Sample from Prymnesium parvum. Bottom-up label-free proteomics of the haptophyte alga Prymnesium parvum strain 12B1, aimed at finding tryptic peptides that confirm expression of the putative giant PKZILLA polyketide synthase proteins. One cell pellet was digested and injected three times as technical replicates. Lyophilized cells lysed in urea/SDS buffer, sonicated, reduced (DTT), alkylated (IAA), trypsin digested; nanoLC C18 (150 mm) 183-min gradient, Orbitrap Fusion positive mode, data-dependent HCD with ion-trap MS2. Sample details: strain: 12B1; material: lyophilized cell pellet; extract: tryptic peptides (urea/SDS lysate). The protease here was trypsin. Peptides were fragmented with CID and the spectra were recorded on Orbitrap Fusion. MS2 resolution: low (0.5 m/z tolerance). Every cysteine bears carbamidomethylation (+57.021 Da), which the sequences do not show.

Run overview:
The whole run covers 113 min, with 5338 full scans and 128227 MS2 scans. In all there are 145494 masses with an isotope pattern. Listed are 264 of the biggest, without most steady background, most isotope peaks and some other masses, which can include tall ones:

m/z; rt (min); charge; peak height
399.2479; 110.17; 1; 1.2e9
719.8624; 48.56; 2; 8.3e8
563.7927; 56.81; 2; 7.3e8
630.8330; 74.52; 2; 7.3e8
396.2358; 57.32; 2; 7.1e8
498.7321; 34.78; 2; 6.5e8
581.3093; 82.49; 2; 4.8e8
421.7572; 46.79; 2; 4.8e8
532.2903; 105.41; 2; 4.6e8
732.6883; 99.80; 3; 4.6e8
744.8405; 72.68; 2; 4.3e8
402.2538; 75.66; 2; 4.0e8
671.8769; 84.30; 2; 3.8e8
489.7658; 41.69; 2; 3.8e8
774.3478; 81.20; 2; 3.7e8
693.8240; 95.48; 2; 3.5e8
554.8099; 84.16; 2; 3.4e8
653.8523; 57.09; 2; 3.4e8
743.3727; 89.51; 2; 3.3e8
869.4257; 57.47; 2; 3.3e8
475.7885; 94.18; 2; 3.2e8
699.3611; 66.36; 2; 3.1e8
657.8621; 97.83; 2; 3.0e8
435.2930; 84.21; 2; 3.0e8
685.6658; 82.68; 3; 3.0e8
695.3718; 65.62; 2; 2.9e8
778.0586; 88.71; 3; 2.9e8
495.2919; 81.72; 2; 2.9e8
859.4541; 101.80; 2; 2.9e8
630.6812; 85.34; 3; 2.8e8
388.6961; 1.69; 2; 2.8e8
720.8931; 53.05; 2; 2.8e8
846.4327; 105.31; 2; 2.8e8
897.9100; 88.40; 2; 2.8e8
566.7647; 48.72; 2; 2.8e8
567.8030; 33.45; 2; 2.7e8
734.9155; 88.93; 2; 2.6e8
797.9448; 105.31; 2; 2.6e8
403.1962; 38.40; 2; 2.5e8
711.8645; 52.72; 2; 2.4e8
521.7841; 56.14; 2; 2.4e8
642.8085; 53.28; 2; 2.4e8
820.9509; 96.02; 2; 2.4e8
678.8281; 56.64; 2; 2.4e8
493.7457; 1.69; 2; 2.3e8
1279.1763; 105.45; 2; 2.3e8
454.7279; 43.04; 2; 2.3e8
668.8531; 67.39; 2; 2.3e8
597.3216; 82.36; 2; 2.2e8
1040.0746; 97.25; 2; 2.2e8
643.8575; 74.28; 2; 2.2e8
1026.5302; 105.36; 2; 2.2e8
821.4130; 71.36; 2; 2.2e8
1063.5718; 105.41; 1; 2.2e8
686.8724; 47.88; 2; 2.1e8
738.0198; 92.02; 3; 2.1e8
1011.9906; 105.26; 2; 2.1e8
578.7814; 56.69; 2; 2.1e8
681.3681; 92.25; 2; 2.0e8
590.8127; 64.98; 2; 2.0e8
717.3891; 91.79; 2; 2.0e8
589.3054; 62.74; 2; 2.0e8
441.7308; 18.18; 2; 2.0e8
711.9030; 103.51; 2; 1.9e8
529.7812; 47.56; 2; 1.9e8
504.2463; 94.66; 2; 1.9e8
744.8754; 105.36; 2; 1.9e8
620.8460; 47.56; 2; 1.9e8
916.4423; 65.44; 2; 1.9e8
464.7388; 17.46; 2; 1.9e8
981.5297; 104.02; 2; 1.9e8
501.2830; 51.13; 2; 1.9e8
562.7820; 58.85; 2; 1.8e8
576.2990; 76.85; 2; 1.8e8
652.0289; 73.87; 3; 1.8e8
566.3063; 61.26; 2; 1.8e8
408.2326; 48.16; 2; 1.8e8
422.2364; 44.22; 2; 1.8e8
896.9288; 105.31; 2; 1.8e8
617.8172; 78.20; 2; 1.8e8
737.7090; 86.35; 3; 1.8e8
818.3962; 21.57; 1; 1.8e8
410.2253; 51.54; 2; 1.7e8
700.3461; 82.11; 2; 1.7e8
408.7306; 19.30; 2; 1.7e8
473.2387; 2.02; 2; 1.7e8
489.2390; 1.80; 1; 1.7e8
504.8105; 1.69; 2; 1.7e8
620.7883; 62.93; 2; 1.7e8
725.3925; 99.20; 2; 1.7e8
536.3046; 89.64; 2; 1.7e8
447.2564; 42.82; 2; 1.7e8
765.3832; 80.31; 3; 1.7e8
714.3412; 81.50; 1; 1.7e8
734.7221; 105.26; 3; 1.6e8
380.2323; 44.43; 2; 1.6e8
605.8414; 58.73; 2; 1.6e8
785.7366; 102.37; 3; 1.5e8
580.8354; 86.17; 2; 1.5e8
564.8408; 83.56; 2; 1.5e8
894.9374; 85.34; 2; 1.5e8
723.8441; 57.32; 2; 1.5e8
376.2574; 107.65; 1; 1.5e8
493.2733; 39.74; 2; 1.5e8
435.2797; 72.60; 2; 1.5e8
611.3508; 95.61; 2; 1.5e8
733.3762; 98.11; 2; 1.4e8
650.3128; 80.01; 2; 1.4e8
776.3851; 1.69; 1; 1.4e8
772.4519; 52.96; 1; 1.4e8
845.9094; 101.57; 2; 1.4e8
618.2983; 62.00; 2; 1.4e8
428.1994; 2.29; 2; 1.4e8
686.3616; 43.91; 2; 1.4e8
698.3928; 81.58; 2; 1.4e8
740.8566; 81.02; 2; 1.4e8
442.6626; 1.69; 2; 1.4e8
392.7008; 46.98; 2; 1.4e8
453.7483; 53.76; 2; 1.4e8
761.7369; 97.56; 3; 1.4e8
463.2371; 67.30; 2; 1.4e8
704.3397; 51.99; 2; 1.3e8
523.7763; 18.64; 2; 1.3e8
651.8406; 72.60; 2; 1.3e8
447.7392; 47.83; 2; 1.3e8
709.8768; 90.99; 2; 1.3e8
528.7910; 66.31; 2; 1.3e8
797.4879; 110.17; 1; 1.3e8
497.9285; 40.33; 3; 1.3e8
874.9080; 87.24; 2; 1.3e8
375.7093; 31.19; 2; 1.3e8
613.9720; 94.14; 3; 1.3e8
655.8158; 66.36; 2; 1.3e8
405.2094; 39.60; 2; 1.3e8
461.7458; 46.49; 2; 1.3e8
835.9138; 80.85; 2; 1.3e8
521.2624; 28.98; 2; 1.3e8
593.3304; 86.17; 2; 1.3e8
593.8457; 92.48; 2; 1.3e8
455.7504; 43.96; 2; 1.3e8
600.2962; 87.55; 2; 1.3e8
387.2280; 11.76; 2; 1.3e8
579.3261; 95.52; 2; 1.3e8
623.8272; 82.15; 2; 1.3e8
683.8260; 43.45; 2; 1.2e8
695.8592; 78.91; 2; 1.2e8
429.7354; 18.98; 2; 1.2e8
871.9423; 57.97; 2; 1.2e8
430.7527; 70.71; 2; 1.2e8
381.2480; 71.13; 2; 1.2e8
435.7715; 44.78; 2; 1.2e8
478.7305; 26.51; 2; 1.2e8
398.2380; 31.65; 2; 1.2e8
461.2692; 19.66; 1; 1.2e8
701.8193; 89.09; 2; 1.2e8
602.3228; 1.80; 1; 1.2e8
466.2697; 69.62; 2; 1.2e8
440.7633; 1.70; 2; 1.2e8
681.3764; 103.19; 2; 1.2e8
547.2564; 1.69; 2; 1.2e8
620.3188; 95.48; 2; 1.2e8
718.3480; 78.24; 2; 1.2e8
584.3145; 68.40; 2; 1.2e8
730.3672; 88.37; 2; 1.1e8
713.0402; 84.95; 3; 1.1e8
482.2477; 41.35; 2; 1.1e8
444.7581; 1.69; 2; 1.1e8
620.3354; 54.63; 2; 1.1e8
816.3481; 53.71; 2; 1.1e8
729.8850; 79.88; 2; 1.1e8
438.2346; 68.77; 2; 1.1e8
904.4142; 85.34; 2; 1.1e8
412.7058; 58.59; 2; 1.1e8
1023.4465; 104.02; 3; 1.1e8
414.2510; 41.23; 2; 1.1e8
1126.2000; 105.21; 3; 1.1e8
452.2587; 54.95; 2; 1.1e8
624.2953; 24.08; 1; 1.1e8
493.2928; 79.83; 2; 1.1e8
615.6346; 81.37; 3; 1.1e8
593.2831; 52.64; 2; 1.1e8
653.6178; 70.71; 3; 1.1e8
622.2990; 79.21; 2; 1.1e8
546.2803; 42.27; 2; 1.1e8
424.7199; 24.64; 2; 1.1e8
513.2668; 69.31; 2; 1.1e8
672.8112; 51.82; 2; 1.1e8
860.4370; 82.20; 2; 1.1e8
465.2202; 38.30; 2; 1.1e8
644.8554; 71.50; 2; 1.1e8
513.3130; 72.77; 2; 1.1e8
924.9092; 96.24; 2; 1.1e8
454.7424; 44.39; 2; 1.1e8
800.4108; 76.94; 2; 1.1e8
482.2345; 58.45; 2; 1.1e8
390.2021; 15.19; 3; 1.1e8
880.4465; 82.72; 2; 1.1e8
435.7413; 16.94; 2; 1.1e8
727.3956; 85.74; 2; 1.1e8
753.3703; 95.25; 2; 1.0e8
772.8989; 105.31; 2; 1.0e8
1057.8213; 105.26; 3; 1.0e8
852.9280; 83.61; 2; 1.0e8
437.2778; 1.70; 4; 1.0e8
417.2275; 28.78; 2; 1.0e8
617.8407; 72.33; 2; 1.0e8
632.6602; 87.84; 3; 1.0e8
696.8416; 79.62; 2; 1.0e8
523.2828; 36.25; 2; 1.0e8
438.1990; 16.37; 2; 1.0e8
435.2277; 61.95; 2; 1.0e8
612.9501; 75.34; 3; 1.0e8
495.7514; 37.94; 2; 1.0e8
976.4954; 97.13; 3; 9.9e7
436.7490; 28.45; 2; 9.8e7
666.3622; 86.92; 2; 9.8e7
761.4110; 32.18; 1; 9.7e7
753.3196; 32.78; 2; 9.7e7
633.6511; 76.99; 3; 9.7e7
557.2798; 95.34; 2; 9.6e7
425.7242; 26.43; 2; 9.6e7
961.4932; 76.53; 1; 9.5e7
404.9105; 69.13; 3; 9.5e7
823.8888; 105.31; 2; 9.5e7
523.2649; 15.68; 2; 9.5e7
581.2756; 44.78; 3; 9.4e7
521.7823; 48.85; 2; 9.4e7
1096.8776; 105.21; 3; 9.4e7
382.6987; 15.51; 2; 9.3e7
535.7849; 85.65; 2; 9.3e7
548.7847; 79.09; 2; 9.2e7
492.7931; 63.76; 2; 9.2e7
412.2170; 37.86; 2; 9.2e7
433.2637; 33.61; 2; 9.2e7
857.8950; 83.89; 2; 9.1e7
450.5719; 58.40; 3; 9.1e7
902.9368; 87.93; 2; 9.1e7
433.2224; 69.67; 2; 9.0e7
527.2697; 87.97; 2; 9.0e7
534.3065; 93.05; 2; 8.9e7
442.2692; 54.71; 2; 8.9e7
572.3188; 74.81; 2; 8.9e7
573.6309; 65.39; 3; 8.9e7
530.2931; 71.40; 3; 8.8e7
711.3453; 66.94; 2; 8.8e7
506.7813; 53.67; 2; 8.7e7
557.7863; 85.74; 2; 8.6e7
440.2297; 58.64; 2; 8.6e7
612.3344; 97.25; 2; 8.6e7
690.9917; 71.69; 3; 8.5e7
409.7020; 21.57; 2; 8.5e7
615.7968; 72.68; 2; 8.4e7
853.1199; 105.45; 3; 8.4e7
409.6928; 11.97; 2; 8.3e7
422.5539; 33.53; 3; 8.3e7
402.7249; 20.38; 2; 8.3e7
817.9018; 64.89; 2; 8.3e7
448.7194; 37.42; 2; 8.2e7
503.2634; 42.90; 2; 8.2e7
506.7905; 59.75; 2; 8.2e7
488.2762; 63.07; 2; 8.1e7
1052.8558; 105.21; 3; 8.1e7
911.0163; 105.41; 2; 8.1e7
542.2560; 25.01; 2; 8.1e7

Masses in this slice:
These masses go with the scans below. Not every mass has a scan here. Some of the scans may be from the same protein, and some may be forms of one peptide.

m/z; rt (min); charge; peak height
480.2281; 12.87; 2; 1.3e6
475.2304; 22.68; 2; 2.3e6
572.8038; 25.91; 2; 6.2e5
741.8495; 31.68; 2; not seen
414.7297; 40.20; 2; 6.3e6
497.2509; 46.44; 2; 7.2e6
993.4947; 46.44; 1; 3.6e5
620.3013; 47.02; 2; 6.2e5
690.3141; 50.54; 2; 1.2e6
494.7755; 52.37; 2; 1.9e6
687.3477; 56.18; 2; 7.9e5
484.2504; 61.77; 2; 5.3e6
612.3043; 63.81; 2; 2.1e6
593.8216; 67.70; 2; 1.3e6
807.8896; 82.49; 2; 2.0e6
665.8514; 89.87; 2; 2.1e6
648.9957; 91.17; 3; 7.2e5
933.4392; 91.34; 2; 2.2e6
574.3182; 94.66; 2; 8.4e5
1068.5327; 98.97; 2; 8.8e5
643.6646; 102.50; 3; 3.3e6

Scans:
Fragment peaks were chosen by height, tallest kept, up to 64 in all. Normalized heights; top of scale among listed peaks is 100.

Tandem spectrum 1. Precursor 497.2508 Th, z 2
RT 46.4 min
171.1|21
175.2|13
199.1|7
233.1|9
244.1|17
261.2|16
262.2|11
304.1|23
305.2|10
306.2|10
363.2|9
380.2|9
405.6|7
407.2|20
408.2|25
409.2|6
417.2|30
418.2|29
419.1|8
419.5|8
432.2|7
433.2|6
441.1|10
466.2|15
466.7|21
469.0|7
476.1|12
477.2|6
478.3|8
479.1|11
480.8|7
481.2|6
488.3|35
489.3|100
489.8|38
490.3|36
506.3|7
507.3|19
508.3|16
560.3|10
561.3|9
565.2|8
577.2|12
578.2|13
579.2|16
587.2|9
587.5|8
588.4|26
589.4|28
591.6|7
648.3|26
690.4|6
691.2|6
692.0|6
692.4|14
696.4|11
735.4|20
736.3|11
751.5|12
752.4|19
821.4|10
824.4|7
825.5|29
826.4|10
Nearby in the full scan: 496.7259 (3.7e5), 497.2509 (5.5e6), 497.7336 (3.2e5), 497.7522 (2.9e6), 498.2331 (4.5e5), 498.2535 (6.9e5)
Annotated peaks: 175.2 -> y1 +R, 304.1 -> y2 +E, 417.2 -> y3 +L, 469.0 -> y8++, 244.1 -> b3 +GGE, 407.2 -> b4 +Y, 506.3 -> b5 +V, 577.2 -> b6 +A, 690.4 -> b7 +L, 478.3 -> a5
Sequence: GGEYVALER (90%)
From: AMP-dependent synthetase/ligase domain-containing protein (AB1Y20_017771, A0AB34JMP8)

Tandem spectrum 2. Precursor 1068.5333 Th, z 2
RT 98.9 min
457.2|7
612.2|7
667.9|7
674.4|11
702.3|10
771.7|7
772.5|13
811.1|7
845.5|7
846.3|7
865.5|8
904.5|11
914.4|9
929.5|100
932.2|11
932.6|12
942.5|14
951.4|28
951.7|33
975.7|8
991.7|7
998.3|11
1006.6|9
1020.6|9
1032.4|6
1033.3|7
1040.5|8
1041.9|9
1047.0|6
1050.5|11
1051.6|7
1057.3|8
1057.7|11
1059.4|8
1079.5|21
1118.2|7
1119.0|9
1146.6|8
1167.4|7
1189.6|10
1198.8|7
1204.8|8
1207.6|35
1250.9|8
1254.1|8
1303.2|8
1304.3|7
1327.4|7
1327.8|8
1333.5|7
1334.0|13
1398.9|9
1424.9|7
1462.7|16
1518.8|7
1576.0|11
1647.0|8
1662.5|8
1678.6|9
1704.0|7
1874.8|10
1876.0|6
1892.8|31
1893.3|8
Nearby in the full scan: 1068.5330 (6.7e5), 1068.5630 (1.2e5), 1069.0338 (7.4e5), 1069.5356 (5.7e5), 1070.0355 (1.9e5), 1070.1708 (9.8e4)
Annotated peaks: 929.5 -> y9, 1057.7 -> y10 +Q, 1204.8 -> y11 +F, 1334.0 -> y12 +E, 1462.7 -> y13 +E, 1576.0 -> y14 +L, 1647.0 -> y15 +A, 1704.0 -> y16 +G, 951.7 -> y18++ +PT, 1033.3 -> y19++ +Y, 674.4 -> b7, 932.6 -> b9 +EE, 1079.5 -> b10 +F, 1207.6 -> b11 +Q, 1518.8 -> b14 +PTL, 1892.8 -> b18, 1040.5 -> y10-NH3, 942.5 -> y18-H2O++, 914.4 -> b9-H2O, 1189.6 -> b11-H2O, 1874.8 -> b18-H2O, 904.5 -> a9, 1059.4 -> p-H2O++
Sequence: AYPTGALEEFQPTLM(+15.99)AGVPK (99%)
From: AMP-dependent synthetase/ligase domain-containing protein (AB1Y20_017771, A0AB34JMP8)

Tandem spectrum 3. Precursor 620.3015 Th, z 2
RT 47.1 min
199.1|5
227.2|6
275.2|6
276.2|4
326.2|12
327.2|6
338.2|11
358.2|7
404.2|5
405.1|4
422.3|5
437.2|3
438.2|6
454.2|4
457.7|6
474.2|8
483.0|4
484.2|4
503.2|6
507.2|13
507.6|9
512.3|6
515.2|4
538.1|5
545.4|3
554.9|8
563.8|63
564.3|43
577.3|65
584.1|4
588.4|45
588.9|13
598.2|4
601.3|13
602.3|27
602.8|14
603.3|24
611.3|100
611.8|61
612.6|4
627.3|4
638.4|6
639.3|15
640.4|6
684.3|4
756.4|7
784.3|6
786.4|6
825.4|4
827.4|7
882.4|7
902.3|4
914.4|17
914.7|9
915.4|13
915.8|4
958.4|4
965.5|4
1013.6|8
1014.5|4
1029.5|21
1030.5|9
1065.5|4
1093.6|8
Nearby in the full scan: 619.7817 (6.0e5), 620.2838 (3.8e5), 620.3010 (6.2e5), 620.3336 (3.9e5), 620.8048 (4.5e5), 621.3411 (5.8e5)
Annotated peaks: 338.2 -> y2 +YR, 639.3 -> y5 +TTV, 786.4 -> y6 +M(+15.99), 914.4 -> y8 +GA, 1029.5 -> y9 +D, 563.8 -> y10++ +P, 326.2 -> b3 +LPD, 454.2 -> b5 +GA, 601.3 -> b6 +M(+15.99), 902.3 -> b9 +TTV, 1065.5 -> b10 +Y, 684.3 -> b7-H2O, 611.3 -> p-H2O++, 640.4 -> y5 isotope, 1030.5 -> y9 isotope
Sequence: LPDGAM(+15.99)TTVYR (99%)
From: Probable threonine--tRNA ligase, cytoplasmic (AB1Y20_004623, A0AB34IZL9)

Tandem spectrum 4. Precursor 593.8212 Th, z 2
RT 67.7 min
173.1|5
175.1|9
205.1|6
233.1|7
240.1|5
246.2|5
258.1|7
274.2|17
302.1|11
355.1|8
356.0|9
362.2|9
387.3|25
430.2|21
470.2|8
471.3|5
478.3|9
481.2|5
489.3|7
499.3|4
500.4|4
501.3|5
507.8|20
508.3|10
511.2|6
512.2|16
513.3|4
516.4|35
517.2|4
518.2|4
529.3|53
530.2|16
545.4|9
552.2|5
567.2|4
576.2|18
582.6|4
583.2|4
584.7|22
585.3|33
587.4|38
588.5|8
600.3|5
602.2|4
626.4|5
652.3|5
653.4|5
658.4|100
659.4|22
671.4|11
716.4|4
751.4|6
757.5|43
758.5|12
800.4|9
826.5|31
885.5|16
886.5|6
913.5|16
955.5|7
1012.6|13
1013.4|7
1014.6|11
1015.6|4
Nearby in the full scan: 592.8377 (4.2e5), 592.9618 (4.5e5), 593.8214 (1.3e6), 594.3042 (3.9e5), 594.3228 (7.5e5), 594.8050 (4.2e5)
Annotated peaks: 175.1 -> y1 +R, 274.2 -> y2 +V, 387.3 -> y3 +I, 516.4 -> y4 +E, 587.4 -> y5 +A, 658.4 -> y6 +A, 757.5 -> y7 +V, 885.5 -> y8 +Q, 1014.6 -> y9 +E, 507.8 -> y9++, 173.1 -> b2 +TA, 302.1 -> b3 +E, 430.2 -> b4 +Q, 529.3 -> b5 +V, 600.3 -> b6 +A, 671.4 -> b7 +A, 800.4 -> b8 +E, 913.5 -> b9 +I, 1012.6 -> b10 +V, 499.3 -> y4-NH3, 512.2 -> b5-NH3, 583.2 -> b6-NH3, 653.4 -> b7-H2O, 501.3 -> a5, 585.3 -> p-H2O++, 513.3 -> b5-NH3 isotope, 517.2 -> y4 isotope, 530.2 -> b5 isotope, 588.5 -> y5 isotope, 659.4 -> y6 isotope, 758.5 -> y7 isotope, 886.5 -> y8 isotope, 1013.4 -> b10 isotope, 1015.6 -> y9 isotope
Sequence: TAEQVAAEIVR (99%)
From: BSD domain-containing protein (AB1Y20_009039, A0AB34K322)

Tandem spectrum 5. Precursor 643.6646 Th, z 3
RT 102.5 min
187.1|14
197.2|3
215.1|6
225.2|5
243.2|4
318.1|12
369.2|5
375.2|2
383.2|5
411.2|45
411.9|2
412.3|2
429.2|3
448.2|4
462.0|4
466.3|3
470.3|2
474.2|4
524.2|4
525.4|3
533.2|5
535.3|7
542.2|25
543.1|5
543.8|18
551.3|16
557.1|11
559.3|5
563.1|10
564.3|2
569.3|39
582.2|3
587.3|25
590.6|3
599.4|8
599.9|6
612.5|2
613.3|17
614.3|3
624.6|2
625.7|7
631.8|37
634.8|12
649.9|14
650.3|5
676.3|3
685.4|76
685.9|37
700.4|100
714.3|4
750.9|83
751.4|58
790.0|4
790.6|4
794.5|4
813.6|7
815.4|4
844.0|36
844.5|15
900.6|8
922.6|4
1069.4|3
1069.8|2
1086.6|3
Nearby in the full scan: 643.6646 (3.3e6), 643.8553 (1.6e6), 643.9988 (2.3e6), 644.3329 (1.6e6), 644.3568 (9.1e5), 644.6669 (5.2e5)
Annotated peaks: 624.6 -> y6, 794.5 -> y8 +GL, 922.6 -> y10 +GA, 462.0 -> y10++, 1069.8 -> y11 +F, 535.3 -> y11++, 599.4 -> y12++ +Q, 649.9 -> y13++ +T, 685.4 -> y14++ +A, 750.9 -> y15++ +M, 815.4 -> y16++ +E, 844.0 -> y17++ +G, 563.1 -> y17+++, 900.6 -> y18++ +L, 243.2 -> b2 +EL, 429.2 -> b4 +GE, 557.1 -> y17-H2O+++, 225.2 -> b2-H2O, 411.2 -> b4-H2O, 542.2 -> b5-H2O, 613.3 -> b6-H2O, 714.3 -> b7-H2O, 543.1 -> b5-H2O isotope, 614.3 -> b6-H2O isotope
Sequence: ELGEMATQFGAGLVHLGAK (99%)
From: AMP-dependent synthetase/ligase domain-containing protein (AB1Y20_017771, A0AB34JMP8)

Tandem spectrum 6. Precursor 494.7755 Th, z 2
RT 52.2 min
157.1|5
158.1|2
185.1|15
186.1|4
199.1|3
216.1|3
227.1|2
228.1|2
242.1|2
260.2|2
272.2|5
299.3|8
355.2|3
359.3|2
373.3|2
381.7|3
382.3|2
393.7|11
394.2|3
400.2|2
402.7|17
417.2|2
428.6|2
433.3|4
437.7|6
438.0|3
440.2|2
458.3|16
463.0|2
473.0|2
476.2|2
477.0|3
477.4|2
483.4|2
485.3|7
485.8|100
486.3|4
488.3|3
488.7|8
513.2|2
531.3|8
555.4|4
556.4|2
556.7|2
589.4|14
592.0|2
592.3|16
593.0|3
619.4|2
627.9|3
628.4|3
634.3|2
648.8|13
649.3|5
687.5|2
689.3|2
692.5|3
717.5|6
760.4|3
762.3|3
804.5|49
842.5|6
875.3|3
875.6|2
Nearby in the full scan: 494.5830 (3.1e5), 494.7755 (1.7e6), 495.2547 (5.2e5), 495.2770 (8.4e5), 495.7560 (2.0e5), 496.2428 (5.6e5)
Annotated peaks: 260.2 -> y2 +LK, 458.3 -> y4 +PT, 589.4 -> y5 +M, 717.5 -> y6 +Q, 359.3 -> y6++, 804.5 -> y7 +S, 402.7 -> y7++, 185.1 -> b2 +LA, 272.2 -> b3 +S, 400.2 -> b4 +Q, 531.3 -> b5 +M, 628.4 -> b6 +P, 842.5 -> b8 +TL, 393.7 -> y7-H2O++, 382.3 -> b4-H2O, 157.1 -> a2, 485.8 -> p-H2O++
Sequence: LASQMPTLK (99%)
From: AMP-dependent synthetase/ligase domain-containing protein (AB1Y20_017771, A0AB34JMP8)

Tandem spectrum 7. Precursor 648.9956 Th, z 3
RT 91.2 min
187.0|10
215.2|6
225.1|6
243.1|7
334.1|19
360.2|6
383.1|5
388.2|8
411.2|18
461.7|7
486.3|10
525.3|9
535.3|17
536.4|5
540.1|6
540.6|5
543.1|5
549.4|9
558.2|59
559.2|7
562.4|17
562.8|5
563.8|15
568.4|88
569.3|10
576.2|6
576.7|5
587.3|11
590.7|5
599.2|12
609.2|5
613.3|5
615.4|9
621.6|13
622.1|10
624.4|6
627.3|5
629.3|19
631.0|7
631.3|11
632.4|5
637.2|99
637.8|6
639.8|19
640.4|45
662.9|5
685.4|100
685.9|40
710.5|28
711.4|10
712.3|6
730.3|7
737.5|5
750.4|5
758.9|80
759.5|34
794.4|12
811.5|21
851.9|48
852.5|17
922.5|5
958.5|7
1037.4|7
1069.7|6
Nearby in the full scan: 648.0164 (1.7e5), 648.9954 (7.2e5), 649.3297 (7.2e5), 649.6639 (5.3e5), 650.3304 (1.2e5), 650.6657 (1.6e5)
Relative to scan 5, the neutral mass is about 15.99 Da heavier. The peaks in common include that scan's y6, y8, y10, y10++, y11, y11++, y12++ and y14++. Moved by the same mass, divided by the ion's charge: scan 5's y15++ to 758.9, y17++ to 851.9, y17+++ to 568.4.
Annotated peaks: 388.2 -> y4, 525.3 -> y5 +H, 624.4 -> y6 +V, 737.5 -> y7 +L, 794.4 -> y8 +G, 922.5 -> y10 +GA, 461.7 -> y10++, 1069.7 -> y11 +F, 535.3 -> y11++, 599.2 -> y12++ +Q, 685.4 -> y14++ +AT, 758.9 -> y15++ +M(+15.99), 549.4 -> y16+++ +E, 851.9 -> y17++ +G, 568.4 -> y17+++, 243.1 -> b2 +EL, 576.2 -> b5 +GEM(+15.99), 225.1 -> b2-H2O, 411.2 -> b4-H2O, 558.2 -> b5-H2O, 629.3 -> b6-H2O, 730.3 -> b7-H2O, 559.2 -> b5-H2O isotope
Sequence: ELGEM(+15.99)ATQFGAGLVHLGAK (99%)
From: AMP-dependent synthetase/ligase domain-containing protein (AB1Y20_017771, A0AB34JMP8)

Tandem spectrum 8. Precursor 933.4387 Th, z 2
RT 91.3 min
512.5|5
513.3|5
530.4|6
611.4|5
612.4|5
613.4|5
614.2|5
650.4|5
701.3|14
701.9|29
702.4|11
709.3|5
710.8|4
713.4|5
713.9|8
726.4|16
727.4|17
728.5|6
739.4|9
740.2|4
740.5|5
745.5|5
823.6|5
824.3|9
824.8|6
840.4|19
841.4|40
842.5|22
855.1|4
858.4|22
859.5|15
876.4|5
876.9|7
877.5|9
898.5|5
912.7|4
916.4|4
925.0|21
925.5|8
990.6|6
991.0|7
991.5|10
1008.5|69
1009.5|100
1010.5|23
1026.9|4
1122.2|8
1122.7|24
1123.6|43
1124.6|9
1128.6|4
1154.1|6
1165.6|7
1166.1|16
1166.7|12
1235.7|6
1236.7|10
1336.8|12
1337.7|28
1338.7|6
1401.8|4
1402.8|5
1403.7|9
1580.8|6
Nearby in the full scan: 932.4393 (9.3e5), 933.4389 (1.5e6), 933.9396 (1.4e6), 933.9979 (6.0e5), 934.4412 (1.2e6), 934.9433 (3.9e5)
Annotated peaks: 611.4 -> y5, 739.4 -> y7 +GA, 1008.5 -> y10 +PGD, 1122.7 -> y11 +N, 1235.7 -> y12 +L, 1336.8 -> y13 +T, 530.4 -> b5, 858.4 -> b8 +TLN, 1402.8 -> b14, 990.6 -> y10-H2O, 991.5 -> y10-NH3, 513.3 -> b5-NH3, 726.4 -> b7-H2O, 727.4 -> b7-NH3, 840.4 -> b8-H2O, 841.4 -> b8-NH3, 1166.7 -> b12-H2O, 728.5 -> b7-NH3 isotope, 740.2 -> y7 isotope, 842.5 -> b8-NH3 isotope, 859.5 -> b8 isotope
Sequence: TGQGWTLNPGDGAFYGPK (90%)
From: Probable threonine--tRNA ligase, cytoplasmic (AB1Y20_004623, A0AB34IZL9)

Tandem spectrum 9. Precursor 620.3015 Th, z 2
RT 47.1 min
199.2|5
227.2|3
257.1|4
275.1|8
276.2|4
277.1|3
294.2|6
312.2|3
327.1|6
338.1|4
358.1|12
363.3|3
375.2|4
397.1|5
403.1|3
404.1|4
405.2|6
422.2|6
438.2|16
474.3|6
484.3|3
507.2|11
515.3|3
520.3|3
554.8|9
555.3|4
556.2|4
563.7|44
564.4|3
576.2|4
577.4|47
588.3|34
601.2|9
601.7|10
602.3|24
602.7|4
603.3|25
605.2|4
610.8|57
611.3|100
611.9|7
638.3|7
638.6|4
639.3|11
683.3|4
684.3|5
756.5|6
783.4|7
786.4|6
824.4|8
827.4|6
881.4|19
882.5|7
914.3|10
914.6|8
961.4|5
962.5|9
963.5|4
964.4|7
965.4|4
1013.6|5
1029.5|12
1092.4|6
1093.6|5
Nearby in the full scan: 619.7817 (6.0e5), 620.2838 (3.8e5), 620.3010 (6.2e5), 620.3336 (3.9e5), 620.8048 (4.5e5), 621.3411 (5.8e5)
Same precursor as scan 3 and at about the same time. The peaks in common include that scan's b6, y2, y5, y6, y8, y9 and y10++.
Annotated peaks: 338.1 -> y2 +YR, 639.3 -> y5 +TTV, 786.4 -> y6 +M(+15.99), 914.3 -> y8 +GA, 1029.5 -> y9 +D, 563.7 -> y10++ +P, 601.2 -> b6, 520.3 -> y4-H2O, 554.8 -> y10-H2O++, 684.3 -> b7-H2O, 611.3 -> p-H2O++
Sequence: LPDGAM(+15.99)TTVYR (98%)
From: Probable threonine--tRNA ligase, cytoplasmic (AB1Y20_004623, A0AB34IZL9)

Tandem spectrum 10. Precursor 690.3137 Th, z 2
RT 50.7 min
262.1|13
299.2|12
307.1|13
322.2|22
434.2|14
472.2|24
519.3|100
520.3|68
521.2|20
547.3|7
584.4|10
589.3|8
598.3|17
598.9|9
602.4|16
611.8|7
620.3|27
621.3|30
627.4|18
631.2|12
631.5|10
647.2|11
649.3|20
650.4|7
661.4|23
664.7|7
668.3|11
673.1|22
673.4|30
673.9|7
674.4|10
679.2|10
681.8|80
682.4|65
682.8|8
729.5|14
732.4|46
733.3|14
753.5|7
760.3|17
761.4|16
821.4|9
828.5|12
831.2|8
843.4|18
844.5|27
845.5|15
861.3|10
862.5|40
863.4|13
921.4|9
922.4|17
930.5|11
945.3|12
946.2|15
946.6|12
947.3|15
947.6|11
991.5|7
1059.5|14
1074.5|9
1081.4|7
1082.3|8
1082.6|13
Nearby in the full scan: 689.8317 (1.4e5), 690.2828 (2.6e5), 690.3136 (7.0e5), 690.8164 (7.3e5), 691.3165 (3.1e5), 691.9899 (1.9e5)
Annotated peaks: 307.1 -> y2 +CK, 519.3 -> y4 +PD, 620.3 -> y5 +T, 921.4 -> y8 +TSL, 1081.4 -> y9 +C, 299.2 -> b3 +GQL, 647.2 -> b6 +CTS, 760.3 -> b7 +L, 861.3 -> b8 +T, 843.4 -> b8-H2O, 844.5 -> b8-NH3, 681.8 -> p-H2O++, 845.5 -> b8-NH3 isotope
Sequence: GQLCTSLTPDCK (99%)
From: AMP-dependent synthetase/ligase domain-containing protein (AB1Y20_017771, A0AB34JMP8)

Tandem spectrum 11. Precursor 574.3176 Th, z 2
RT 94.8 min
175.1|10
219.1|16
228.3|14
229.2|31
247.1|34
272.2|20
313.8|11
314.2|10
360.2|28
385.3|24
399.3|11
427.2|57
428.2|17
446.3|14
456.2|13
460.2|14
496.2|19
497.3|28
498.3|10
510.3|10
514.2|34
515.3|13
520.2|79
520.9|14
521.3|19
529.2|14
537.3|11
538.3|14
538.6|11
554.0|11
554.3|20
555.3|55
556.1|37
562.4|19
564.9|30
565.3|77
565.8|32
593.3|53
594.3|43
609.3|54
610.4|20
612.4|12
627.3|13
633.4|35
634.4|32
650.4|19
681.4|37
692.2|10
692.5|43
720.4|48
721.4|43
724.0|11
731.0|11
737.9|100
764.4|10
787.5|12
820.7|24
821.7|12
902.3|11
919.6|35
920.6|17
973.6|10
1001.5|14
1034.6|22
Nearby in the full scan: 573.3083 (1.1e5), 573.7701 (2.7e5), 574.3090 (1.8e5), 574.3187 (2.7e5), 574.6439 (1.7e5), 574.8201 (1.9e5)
Annotated peaks: 446.3 -> y4, 593.3 -> y5 +F, 692.5 -> y6 +V, 820.7 -> y7 +Q, 919.6 -> y8 +V, 1034.6 -> y9 +D, 229.2 -> b2 +ID, 456.2 -> b4 +VQ, 555.3 -> b5 +V, 1001.5 -> b9, 314.2 -> y3-NH3, 537.3 -> b5-H2O, 538.3 -> b5-NH3, 973.6 -> a9, 565.3 -> p-H2O++, 821.7 -> y7 isotope, 920.6 -> y8 isotope
Sequence: IDVQVFDALK (99%)
From: Probable threonine--tRNA ligase, cytoplasmic (AB1Y20_004623, A0AB34IZL9)

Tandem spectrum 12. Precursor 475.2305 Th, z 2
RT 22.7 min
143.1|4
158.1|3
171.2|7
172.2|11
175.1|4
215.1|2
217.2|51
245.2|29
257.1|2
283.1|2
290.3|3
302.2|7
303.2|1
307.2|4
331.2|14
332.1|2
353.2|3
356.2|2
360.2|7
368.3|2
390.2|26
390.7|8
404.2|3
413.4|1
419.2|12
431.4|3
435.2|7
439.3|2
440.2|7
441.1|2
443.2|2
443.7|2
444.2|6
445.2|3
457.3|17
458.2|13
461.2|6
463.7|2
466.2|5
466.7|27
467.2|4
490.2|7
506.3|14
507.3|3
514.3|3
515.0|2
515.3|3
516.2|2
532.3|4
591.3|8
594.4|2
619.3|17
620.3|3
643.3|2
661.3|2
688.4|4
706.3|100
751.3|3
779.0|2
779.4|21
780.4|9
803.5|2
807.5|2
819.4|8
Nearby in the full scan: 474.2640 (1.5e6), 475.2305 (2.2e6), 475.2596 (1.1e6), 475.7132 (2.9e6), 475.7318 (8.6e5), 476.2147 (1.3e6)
Annotated peaks: 307.2 -> y2 +CK, 435.2 -> y3 +Q, 506.3 -> y4 +A, 619.3 -> y5 +I, 779.4 -> y6 +C, 390.2 -> y6++, 171.2 -> b2 +AV, 331.2 -> b3 +C, 444.2 -> b4 +I, 515.3 -> b5 +A, 643.3 -> b6 +Q, 143.1 -> a2, 507.3 -> y4 isotope, 620.3 -> y5 isotope, 780.4 -> y6 isotope
Sequence: AVCIAQCK (99%)
From: AMP-dependent synthetase/ligase domain-containing protein (AB1Y20_017771, A0AB34JMP8)

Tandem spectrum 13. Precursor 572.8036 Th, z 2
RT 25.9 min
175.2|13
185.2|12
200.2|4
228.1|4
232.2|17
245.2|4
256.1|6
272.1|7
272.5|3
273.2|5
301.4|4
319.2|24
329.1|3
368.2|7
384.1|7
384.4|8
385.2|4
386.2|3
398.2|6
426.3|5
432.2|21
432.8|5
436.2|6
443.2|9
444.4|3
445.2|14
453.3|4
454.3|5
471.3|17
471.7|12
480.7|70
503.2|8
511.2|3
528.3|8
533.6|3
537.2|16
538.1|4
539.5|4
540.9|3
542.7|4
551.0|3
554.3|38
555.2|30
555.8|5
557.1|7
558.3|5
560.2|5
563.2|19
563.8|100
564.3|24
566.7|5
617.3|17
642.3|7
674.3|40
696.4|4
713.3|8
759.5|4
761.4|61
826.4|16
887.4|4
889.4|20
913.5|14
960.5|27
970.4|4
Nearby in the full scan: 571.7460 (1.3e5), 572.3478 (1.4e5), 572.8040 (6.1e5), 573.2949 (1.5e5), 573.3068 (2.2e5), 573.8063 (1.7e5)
Annotated peaks: 175.2 -> y1 +R, 232.2 -> y2 +G, 319.2 -> y3 +S, 432.2 -> y4 +L, 560.2 -> y5 +Q, 617.3 -> y6 +G, 674.3 -> y7 +G, 761.4 -> y8 +S, 889.4 -> y9 +Q, 445.2 -> y9++, 960.5 -> y10 +A, 480.7 -> y10++, 185.2 -> b2 +AI, 384.4 -> b4 +AQ, 471.3 -> b5 +S, 528.3 -> b6 +G, 713.3 -> b8 +GQ, 826.4 -> b9 +L, 913.5 -> b10 +S, 970.4 -> b11 +G, 471.7 -> y10-H2O++, 453.3 -> b5-H2O, 454.3 -> b5-NH3, 696.4 -> b8-NH3, 443.2 -> a5, 563.8 -> p-H2O++
Sequence: AIAQSGGQLSGR (99%)
From: RRM domain-containing protein (AB1Y20_007904, A0AB34IV74)

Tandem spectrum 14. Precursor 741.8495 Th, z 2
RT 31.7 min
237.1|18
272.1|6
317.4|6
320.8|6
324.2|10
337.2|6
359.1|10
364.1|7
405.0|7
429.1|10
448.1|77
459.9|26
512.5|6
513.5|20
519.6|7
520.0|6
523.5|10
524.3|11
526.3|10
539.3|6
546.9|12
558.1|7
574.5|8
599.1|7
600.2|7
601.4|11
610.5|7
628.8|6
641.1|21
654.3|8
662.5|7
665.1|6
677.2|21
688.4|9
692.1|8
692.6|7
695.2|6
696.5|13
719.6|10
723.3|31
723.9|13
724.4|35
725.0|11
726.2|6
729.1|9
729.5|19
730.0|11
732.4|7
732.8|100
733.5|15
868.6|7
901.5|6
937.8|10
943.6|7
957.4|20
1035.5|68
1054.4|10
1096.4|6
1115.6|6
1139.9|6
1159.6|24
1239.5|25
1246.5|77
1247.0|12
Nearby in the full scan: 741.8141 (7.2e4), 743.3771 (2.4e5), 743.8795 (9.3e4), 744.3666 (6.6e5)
Annotated peaks: 429.1 -> y4, 729.5 -> y7 +NGE, 957.4 -> y9 +DI, 1159.6 -> y11 +MA, 1246.5 -> y12 +S, 692.6 -> y13++ +H, 237.1 -> b2 +VH, 324.2 -> b3 +S, 526.3 -> b5 +MA, 641.1 -> b6 +D, 868.6 -> b8 +IN, 1054.4 -> b10 +GE, 1239.5 -> b12 +GQ, 732.8 -> p-H2O++
Sequence: VHSMADINGEGQPK (99%)
From: AMP-dependent synthetase/ligase domain-containing protein (AB1Y20_017771, A0AB34JMP8)

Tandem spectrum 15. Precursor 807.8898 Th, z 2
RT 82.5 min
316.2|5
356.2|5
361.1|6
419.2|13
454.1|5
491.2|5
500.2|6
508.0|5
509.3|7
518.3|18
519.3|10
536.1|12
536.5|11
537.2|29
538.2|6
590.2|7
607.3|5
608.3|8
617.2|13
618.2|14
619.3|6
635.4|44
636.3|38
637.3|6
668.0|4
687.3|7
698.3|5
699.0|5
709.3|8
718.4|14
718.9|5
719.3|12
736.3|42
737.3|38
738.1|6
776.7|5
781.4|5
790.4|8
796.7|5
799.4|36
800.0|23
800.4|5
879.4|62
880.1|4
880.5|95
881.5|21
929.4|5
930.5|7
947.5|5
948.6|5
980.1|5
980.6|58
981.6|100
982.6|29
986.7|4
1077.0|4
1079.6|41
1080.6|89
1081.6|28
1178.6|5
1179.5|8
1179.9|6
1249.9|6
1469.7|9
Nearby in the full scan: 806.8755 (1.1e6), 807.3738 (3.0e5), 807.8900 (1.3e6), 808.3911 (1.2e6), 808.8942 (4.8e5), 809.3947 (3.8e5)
Annotated peaks: 537.2 -> y4, 879.4 -> y7 +PNM, 980.6 -> y8 +T, 1079.6 -> y9 +V, 1178.6 -> y10 +V, 536.1 -> b5, 635.4 -> b6 +V, 736.3 -> b7 +T, 947.5 -> b9 +PN, 356.2 -> y3-H2O, 419.2 -> b4-H2O, 518.3 -> b5-H2O, 617.2 -> b6-H2O, 718.4 -> b7-H2O, 929.4 -> b9-H2O, 930.5 -> b9-NH3, 607.3 -> a6, 799.4 -> p-H2O++, 538.2 -> y4 isotope
Sequence: GYSEVVTPNMYNLK (99%)
From: Probable threonine--tRNA ligase, cytoplasmic (AB1Y20_004623, A0AB34IZL9)

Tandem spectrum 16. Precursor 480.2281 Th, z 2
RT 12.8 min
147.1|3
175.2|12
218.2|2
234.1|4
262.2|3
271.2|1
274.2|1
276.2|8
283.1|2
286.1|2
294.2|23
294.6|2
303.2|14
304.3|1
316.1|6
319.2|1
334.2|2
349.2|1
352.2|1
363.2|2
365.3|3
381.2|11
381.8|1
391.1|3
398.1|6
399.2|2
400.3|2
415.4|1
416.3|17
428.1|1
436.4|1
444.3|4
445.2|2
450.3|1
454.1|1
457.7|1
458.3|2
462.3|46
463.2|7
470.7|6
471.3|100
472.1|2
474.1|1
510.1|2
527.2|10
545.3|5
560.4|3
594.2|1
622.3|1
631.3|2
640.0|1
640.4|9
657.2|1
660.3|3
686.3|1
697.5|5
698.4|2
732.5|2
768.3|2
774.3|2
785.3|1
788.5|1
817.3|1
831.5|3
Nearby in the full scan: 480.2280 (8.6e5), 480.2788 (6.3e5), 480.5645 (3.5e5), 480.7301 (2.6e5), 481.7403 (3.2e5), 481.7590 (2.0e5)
Annotated peaks: 175.2 -> y1 +R, 303.2 -> y2 +Q, 416.3 -> y3 +L, 545.3 -> y4 +E, 660.3 -> y5 +D, 831.5 -> y7 +GN, 286.1 -> y2-NH3, 283.1 -> b3-NH3, 398.1 -> b4-NH3, 527.2 -> b5-NH3, 640.4 -> b6-NH3, 768.3 -> b7-NH3, 471.3 -> p-H2O++
Sequence: QGNDELQR (99%)
From: Probable threonine--tRNA ligase, cytoplasmic (AB1Y20_004623, A0AB34IZL9)

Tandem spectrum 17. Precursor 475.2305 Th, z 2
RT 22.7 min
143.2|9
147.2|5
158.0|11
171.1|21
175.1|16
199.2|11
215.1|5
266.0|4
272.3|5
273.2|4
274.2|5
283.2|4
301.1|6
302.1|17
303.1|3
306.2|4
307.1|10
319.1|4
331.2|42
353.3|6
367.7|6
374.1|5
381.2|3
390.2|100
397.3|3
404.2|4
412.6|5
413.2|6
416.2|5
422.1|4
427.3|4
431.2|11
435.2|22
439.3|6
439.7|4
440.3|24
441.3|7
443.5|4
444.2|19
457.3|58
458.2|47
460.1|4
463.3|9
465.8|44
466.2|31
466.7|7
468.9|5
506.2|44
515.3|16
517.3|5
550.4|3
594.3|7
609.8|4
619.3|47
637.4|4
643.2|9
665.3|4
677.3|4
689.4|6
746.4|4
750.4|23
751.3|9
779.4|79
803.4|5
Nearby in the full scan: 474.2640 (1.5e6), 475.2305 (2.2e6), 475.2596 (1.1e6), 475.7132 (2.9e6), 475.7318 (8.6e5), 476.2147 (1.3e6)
Same precursor as scan 12 and at about the same time. The peaks in common include that scan's b5, b6, y2, y3, y4, y5, y6 and y6++.
Annotated peaks: 147.2 -> y1 +K, 307.1 -> y2 +C, 435.2 -> y3 +Q, 506.2 -> y4 +A, 619.3 -> y5 +I, 779.4 -> y6 +C, 390.2 -> y6++, 439.7 -> y7++ +V, 171.1 -> b2 +AV, 331.2 -> b3 +C, 444.2 -> b4 +I, 515.3 -> b5 +A, 643.2 -> b6 +Q, 803.4 -> b7 +C, 143.2 -> a2, 416.2 -> a4, 465.8 -> p-H2O++
Sequence: AVCIAQCK (99%)
From: AMP-dependent synthetase/ligase domain-containing protein (AB1Y20_017771, A0AB34JMP8)

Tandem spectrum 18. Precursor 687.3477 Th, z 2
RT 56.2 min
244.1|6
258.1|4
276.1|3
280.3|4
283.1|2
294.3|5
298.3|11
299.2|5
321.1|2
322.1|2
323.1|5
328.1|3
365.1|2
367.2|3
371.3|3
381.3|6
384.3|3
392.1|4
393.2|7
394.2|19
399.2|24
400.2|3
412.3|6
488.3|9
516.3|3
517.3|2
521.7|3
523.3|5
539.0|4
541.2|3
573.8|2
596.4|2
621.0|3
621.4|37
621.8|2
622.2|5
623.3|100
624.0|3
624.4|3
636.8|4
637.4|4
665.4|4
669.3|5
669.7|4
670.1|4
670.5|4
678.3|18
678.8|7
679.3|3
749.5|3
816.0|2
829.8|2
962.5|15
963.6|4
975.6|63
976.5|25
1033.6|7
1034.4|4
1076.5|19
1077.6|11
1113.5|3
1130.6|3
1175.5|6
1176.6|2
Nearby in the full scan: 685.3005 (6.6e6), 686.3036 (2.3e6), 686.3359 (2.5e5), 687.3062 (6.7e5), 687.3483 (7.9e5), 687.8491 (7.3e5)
Annotated peaks: 276.1 -> y2 +EK, 749.5 -> y7, 975.6 -> y9 +PE, 488.3 -> y9++, 1076.5 -> y10 +T, 1175.5 -> y11 +V, 298.3 -> b3 +TPV, 399.2 -> b4 +T, 258.1 -> y2-H2O, 280.3 -> b3-H2O, 381.3 -> b4-H2O, 371.3 -> a4, 678.3 -> p-H2O++, 400.2 -> b4 isotope, 976.5 -> y9 isotope, 1077.6 -> y10 isotope, 1176.6 -> y11 isotope
Sequence: TPVTPEMTAAVEK (99%)
From: Probable threonine--tRNA ligase, cytoplasmic (AB1Y20_004623, A0AB34IZL9)

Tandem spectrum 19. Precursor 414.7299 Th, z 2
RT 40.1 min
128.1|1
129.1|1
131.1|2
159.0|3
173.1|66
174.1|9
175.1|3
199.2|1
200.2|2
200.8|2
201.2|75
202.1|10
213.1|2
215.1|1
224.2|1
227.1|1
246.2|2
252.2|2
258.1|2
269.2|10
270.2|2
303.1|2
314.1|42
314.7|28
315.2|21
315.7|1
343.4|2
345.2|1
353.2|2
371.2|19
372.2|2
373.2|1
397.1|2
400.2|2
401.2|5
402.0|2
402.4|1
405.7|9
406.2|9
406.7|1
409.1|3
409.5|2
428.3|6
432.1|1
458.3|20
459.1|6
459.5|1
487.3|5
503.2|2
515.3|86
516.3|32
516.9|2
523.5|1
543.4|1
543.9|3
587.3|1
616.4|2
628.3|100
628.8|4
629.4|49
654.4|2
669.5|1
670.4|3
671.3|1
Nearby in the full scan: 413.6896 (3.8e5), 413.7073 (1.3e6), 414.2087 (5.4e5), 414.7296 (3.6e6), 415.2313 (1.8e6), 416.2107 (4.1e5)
Annotated peaks: 175.1 -> y1 +R, 401.2 -> y3 +PE, 458.3 -> y4 +G, 515.3 -> y5 +G, 258.1 -> y5++, 628.3 -> y6 +L, 314.7 -> y6++, 201.2 -> b2 +SL, 314.1 -> b3 +L, 371.2 -> b4 +G, 428.3 -> b5 +G, 353.2 -> b4-H2O, 173.1 -> a2, 405.7 -> p-H2O++, 372.2 -> b4 isotope, 402.0 -> y3 isotope, 459.1 -> y4 isotope, 516.3 -> y5 isotope
Sequence: SLLGGPER (80%)
From: AMP-dependent synthetase/ligase domain-containing protein (AB1Y20_017771, A0AB34JMP8), if the peptide is right

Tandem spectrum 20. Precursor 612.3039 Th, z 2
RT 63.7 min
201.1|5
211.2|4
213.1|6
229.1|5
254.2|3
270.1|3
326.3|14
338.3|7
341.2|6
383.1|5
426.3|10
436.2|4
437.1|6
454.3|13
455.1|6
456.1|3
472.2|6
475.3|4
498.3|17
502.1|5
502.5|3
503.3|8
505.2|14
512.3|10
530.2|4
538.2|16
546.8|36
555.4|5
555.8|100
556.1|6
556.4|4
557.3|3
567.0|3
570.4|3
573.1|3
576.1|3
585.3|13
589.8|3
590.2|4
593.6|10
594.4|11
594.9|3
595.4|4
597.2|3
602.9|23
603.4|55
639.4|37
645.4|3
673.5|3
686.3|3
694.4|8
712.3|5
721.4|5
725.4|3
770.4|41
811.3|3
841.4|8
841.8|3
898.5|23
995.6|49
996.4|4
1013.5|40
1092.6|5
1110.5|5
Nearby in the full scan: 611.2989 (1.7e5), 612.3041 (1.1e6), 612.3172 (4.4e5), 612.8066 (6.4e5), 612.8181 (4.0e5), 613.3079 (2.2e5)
Relative to scan 3, this peptide measures about 16.00 Da lighter. Recurring here: scan 3's b3, b5, y2 and y5. Moved by the same mass, divided by the ion's charge: scan 3's b6 to 585.3, y6 to 770.4, y8 to 898.5, y9 to 1013.5, y10++ to 555.8.
Annotated peaks: 338.3 -> y2 +YR, 538.2 -> y4 +TV, 639.4 -> y5 +T, 770.4 -> y6 +M, 841.4 -> y7 +A, 898.5 -> y8 +G, 1013.5 -> y9 +D, 1110.5 -> y10 +P, 555.8 -> y10++, 211.2 -> b2 +LP, 326.3 -> b3 +D, 383.1 -> b4 +G, 454.3 -> b5 +A, 585.3 -> b6 +M, 686.3 -> b7 +T, 498.3 -> y9-H2O++, 1092.6 -> y10-H2O, 546.8 -> y10-H2O++, 436.2 -> b5-H2O, 426.3 -> a5, 603.4 -> p-H2O++, 455.1 -> b5 isotope
Sequence: LPDGAMTTVYR (99%)
From: Probable threonine--tRNA ligase, cytoplasmic (AB1Y20_004623, A0AB34IZL9)

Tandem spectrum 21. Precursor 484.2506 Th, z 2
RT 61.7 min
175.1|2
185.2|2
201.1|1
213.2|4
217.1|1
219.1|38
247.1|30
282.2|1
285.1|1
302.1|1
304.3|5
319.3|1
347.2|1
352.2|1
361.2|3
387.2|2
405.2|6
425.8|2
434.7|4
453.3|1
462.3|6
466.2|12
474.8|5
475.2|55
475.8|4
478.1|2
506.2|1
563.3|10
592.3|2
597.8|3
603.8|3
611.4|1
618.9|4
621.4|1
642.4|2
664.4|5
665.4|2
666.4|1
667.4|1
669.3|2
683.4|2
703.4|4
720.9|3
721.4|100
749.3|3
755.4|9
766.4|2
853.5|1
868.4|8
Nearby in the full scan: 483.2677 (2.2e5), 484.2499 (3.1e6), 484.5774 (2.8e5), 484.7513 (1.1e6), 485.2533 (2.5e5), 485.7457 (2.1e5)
Annotated peaks: 175.1 -> y1 +R, 361.2 -> y2 +W, 462.3 -> y3 +T, 563.3 -> y4 +T, 664.4 -> y5 +T, 721.4 -> y6 +G, 868.4 -> y7 +F, 434.7 -> y7++, 247.1 -> b2 +VF, 304.3 -> b3 +G, 405.2 -> b4 +T, 506.2 -> b5 +T, 703.4 -> y6-H2O, 387.2 -> b4-H2O, 219.1 -> a2, 475.2 -> p-H2O++, 665.4 -> y5 isotope
Sequence: VFGTTTWR (99%)
From: AMP-dependent synthetase/ligase domain-containing protein (AB1Y20_017771, A0AB34JMP8)

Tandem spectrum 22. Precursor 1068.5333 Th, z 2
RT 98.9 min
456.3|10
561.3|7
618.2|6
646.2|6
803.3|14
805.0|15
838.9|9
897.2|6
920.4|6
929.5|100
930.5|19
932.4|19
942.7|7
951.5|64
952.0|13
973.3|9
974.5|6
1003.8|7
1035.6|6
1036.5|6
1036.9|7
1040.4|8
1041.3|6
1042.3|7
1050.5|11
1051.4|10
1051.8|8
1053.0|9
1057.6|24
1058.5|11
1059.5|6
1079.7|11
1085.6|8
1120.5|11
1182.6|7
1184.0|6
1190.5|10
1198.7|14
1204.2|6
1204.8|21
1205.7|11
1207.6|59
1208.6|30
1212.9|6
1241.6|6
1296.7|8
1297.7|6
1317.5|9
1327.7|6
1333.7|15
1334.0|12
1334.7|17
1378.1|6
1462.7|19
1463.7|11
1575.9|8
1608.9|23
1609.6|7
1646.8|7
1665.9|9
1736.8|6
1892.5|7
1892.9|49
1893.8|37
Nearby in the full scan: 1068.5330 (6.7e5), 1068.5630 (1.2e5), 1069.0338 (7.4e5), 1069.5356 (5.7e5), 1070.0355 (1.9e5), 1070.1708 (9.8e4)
The same precursor as scan 2 and at about the same time. Recurring here: scan 2's y9, y10, y11, y12, y13, y14, y15 and y18++.
Annotated peaks: 618.2 -> y6, 929.5 -> y9 +PTL, 1057.6 -> y10 +Q, 1204.8 -> y11 +F, 1333.7 -> y12 +E, 1462.7 -> y13 +E, 1575.9 -> y14 +L, 1646.8 -> y15 +A, 951.5 -> y18++ +PTG, 561.3 -> b6, 803.3 -> b8 +LE, 932.4 -> b9 +E, 1207.6 -> b11 +FQ, 1665.9 -> b15, 1736.8 -> b16 +A, 1892.9 -> b18 +GV, 1190.5 -> b11-NH3, 646.2 -> a7, 930.5 -> y9 isotope, 1058.5 -> y10 isotope, 1205.7 -> y11 isotope, 1208.6 -> b11 isotope, 1463.7 -> y13 isotope, 1893.8 -> b18 isotope
Sequence: AYPTGALEEFQPTLM(+15.99)AGVPK (99%)
From: AMP-dependent synthetase/ligase domain-containing protein (AB1Y20_017771, A0AB34JMP8)

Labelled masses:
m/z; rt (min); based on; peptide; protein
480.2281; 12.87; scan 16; QGNDELQR; Probable threonine--tRNA ligase, cytoplasmic (A0AB34IZL9)
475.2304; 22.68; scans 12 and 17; AVCIAQCK; AMP-dependent synthetase/ligase domain-containing protein (A0AB34JMP8)
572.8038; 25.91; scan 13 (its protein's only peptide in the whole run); AIAQSGGQLSGR; RRM domain-containing protein (A0AB34IV74) (rests on one peptide)
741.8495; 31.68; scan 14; VHSMADINGEGQPK; AMP-dependent synthetase/ligase domain-containing protein (A0AB34JMP8)
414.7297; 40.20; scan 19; SLLGGPER (uncertain); AMP-dependent synthetase/ligase domain-containing protein (A0AB34JMP8), if the peptide is right
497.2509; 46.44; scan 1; GGEYVALER; AMP-dependent synthetase/ligase domain-containing protein (A0AB34JMP8)
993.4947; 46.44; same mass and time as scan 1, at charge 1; GGEYVALER; AMP-dependent synthetase/ligase domain-containing protein (A0AB34JMP8)
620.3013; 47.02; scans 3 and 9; LPDGAM(+15.99)TTVYR; Probable threonine--tRNA ligase, cytoplasmic (A0AB34IZL9)
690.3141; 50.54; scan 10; GQLCTSLTPDCK; AMP-dependent synthetase/ligase domain-containing protein (A0AB34JMP8)
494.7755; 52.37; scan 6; LASQMPTLK; AMP-dependent synthetase/ligase domain-containing protein (A0AB34JMP8)
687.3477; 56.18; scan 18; TPVTPEMTAAVEK; Probable threonine--tRNA ligase, cytoplasmic (A0AB34IZL9)
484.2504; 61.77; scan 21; VFGTTTWR; AMP-dependent synthetase/ligase domain-containing protein (A0AB34JMP8)
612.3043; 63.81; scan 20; LPDGAMTTVYR; Probable threonine--tRNA ligase, cytoplasmic (A0AB34IZL9)
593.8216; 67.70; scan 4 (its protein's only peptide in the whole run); TAEQVAAEIVR; BSD domain-containing protein (A0AB34K322) (rests on one peptide)
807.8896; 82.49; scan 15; GYSEVVTPNMYNLK; Probable threonine--tRNA ligase, cytoplasmic (A0AB34IZL9)
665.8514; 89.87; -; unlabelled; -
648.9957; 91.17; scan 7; ELGEM(+15.99)ATQFGAGLVHLGAK; AMP-dependent synthetase/ligase domain-containing protein (A0AB34JMP8)
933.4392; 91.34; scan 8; TGQGWTLNPGDGAFYGPK; Probable threonine--tRNA ligase, cytoplasmic (A0AB34IZL9)
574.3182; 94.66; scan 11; IDVQVFDALK; Probable threonine--tRNA ligase, cytoplasmic (A0AB34IZL9)
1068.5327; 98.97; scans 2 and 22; AYPTGALEEFQPTLM(+15.99)AGVPK; AMP-dependent synthetase/ligase domain-containing protein (A0AB34JMP8)
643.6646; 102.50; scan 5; ELGEMATQFGAGLVHLGAK; AMP-dependent synthetase/ligase domain-containing protein (A0AB34JMP8)

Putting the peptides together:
- Scans 1, 2, 5, 6, 7, 10, 12, 14, 17, 21 and 22: 8 peptides of AMP-dependent synthetase/ligase domain-containing protein (AB1Y20_017771, A0AB34JMP8). These scans cover residues 92-105, 118-129, 168-175, 179-197, 272-280, 420-439, 649-657 and 686-693 of its 788 residues. Scan 19 may belong here too.
- Scans 3, 8, 9, 11, 15, 16, 18 and 20: 6 peptides of Probable threonine--tRNA ligase, cytoplasmic (AB1Y20_004623, A0AB34IZL9). These scans cover residues 229-241, 281-291, 327-334, 406-419 and 568-595 of its 762 residues.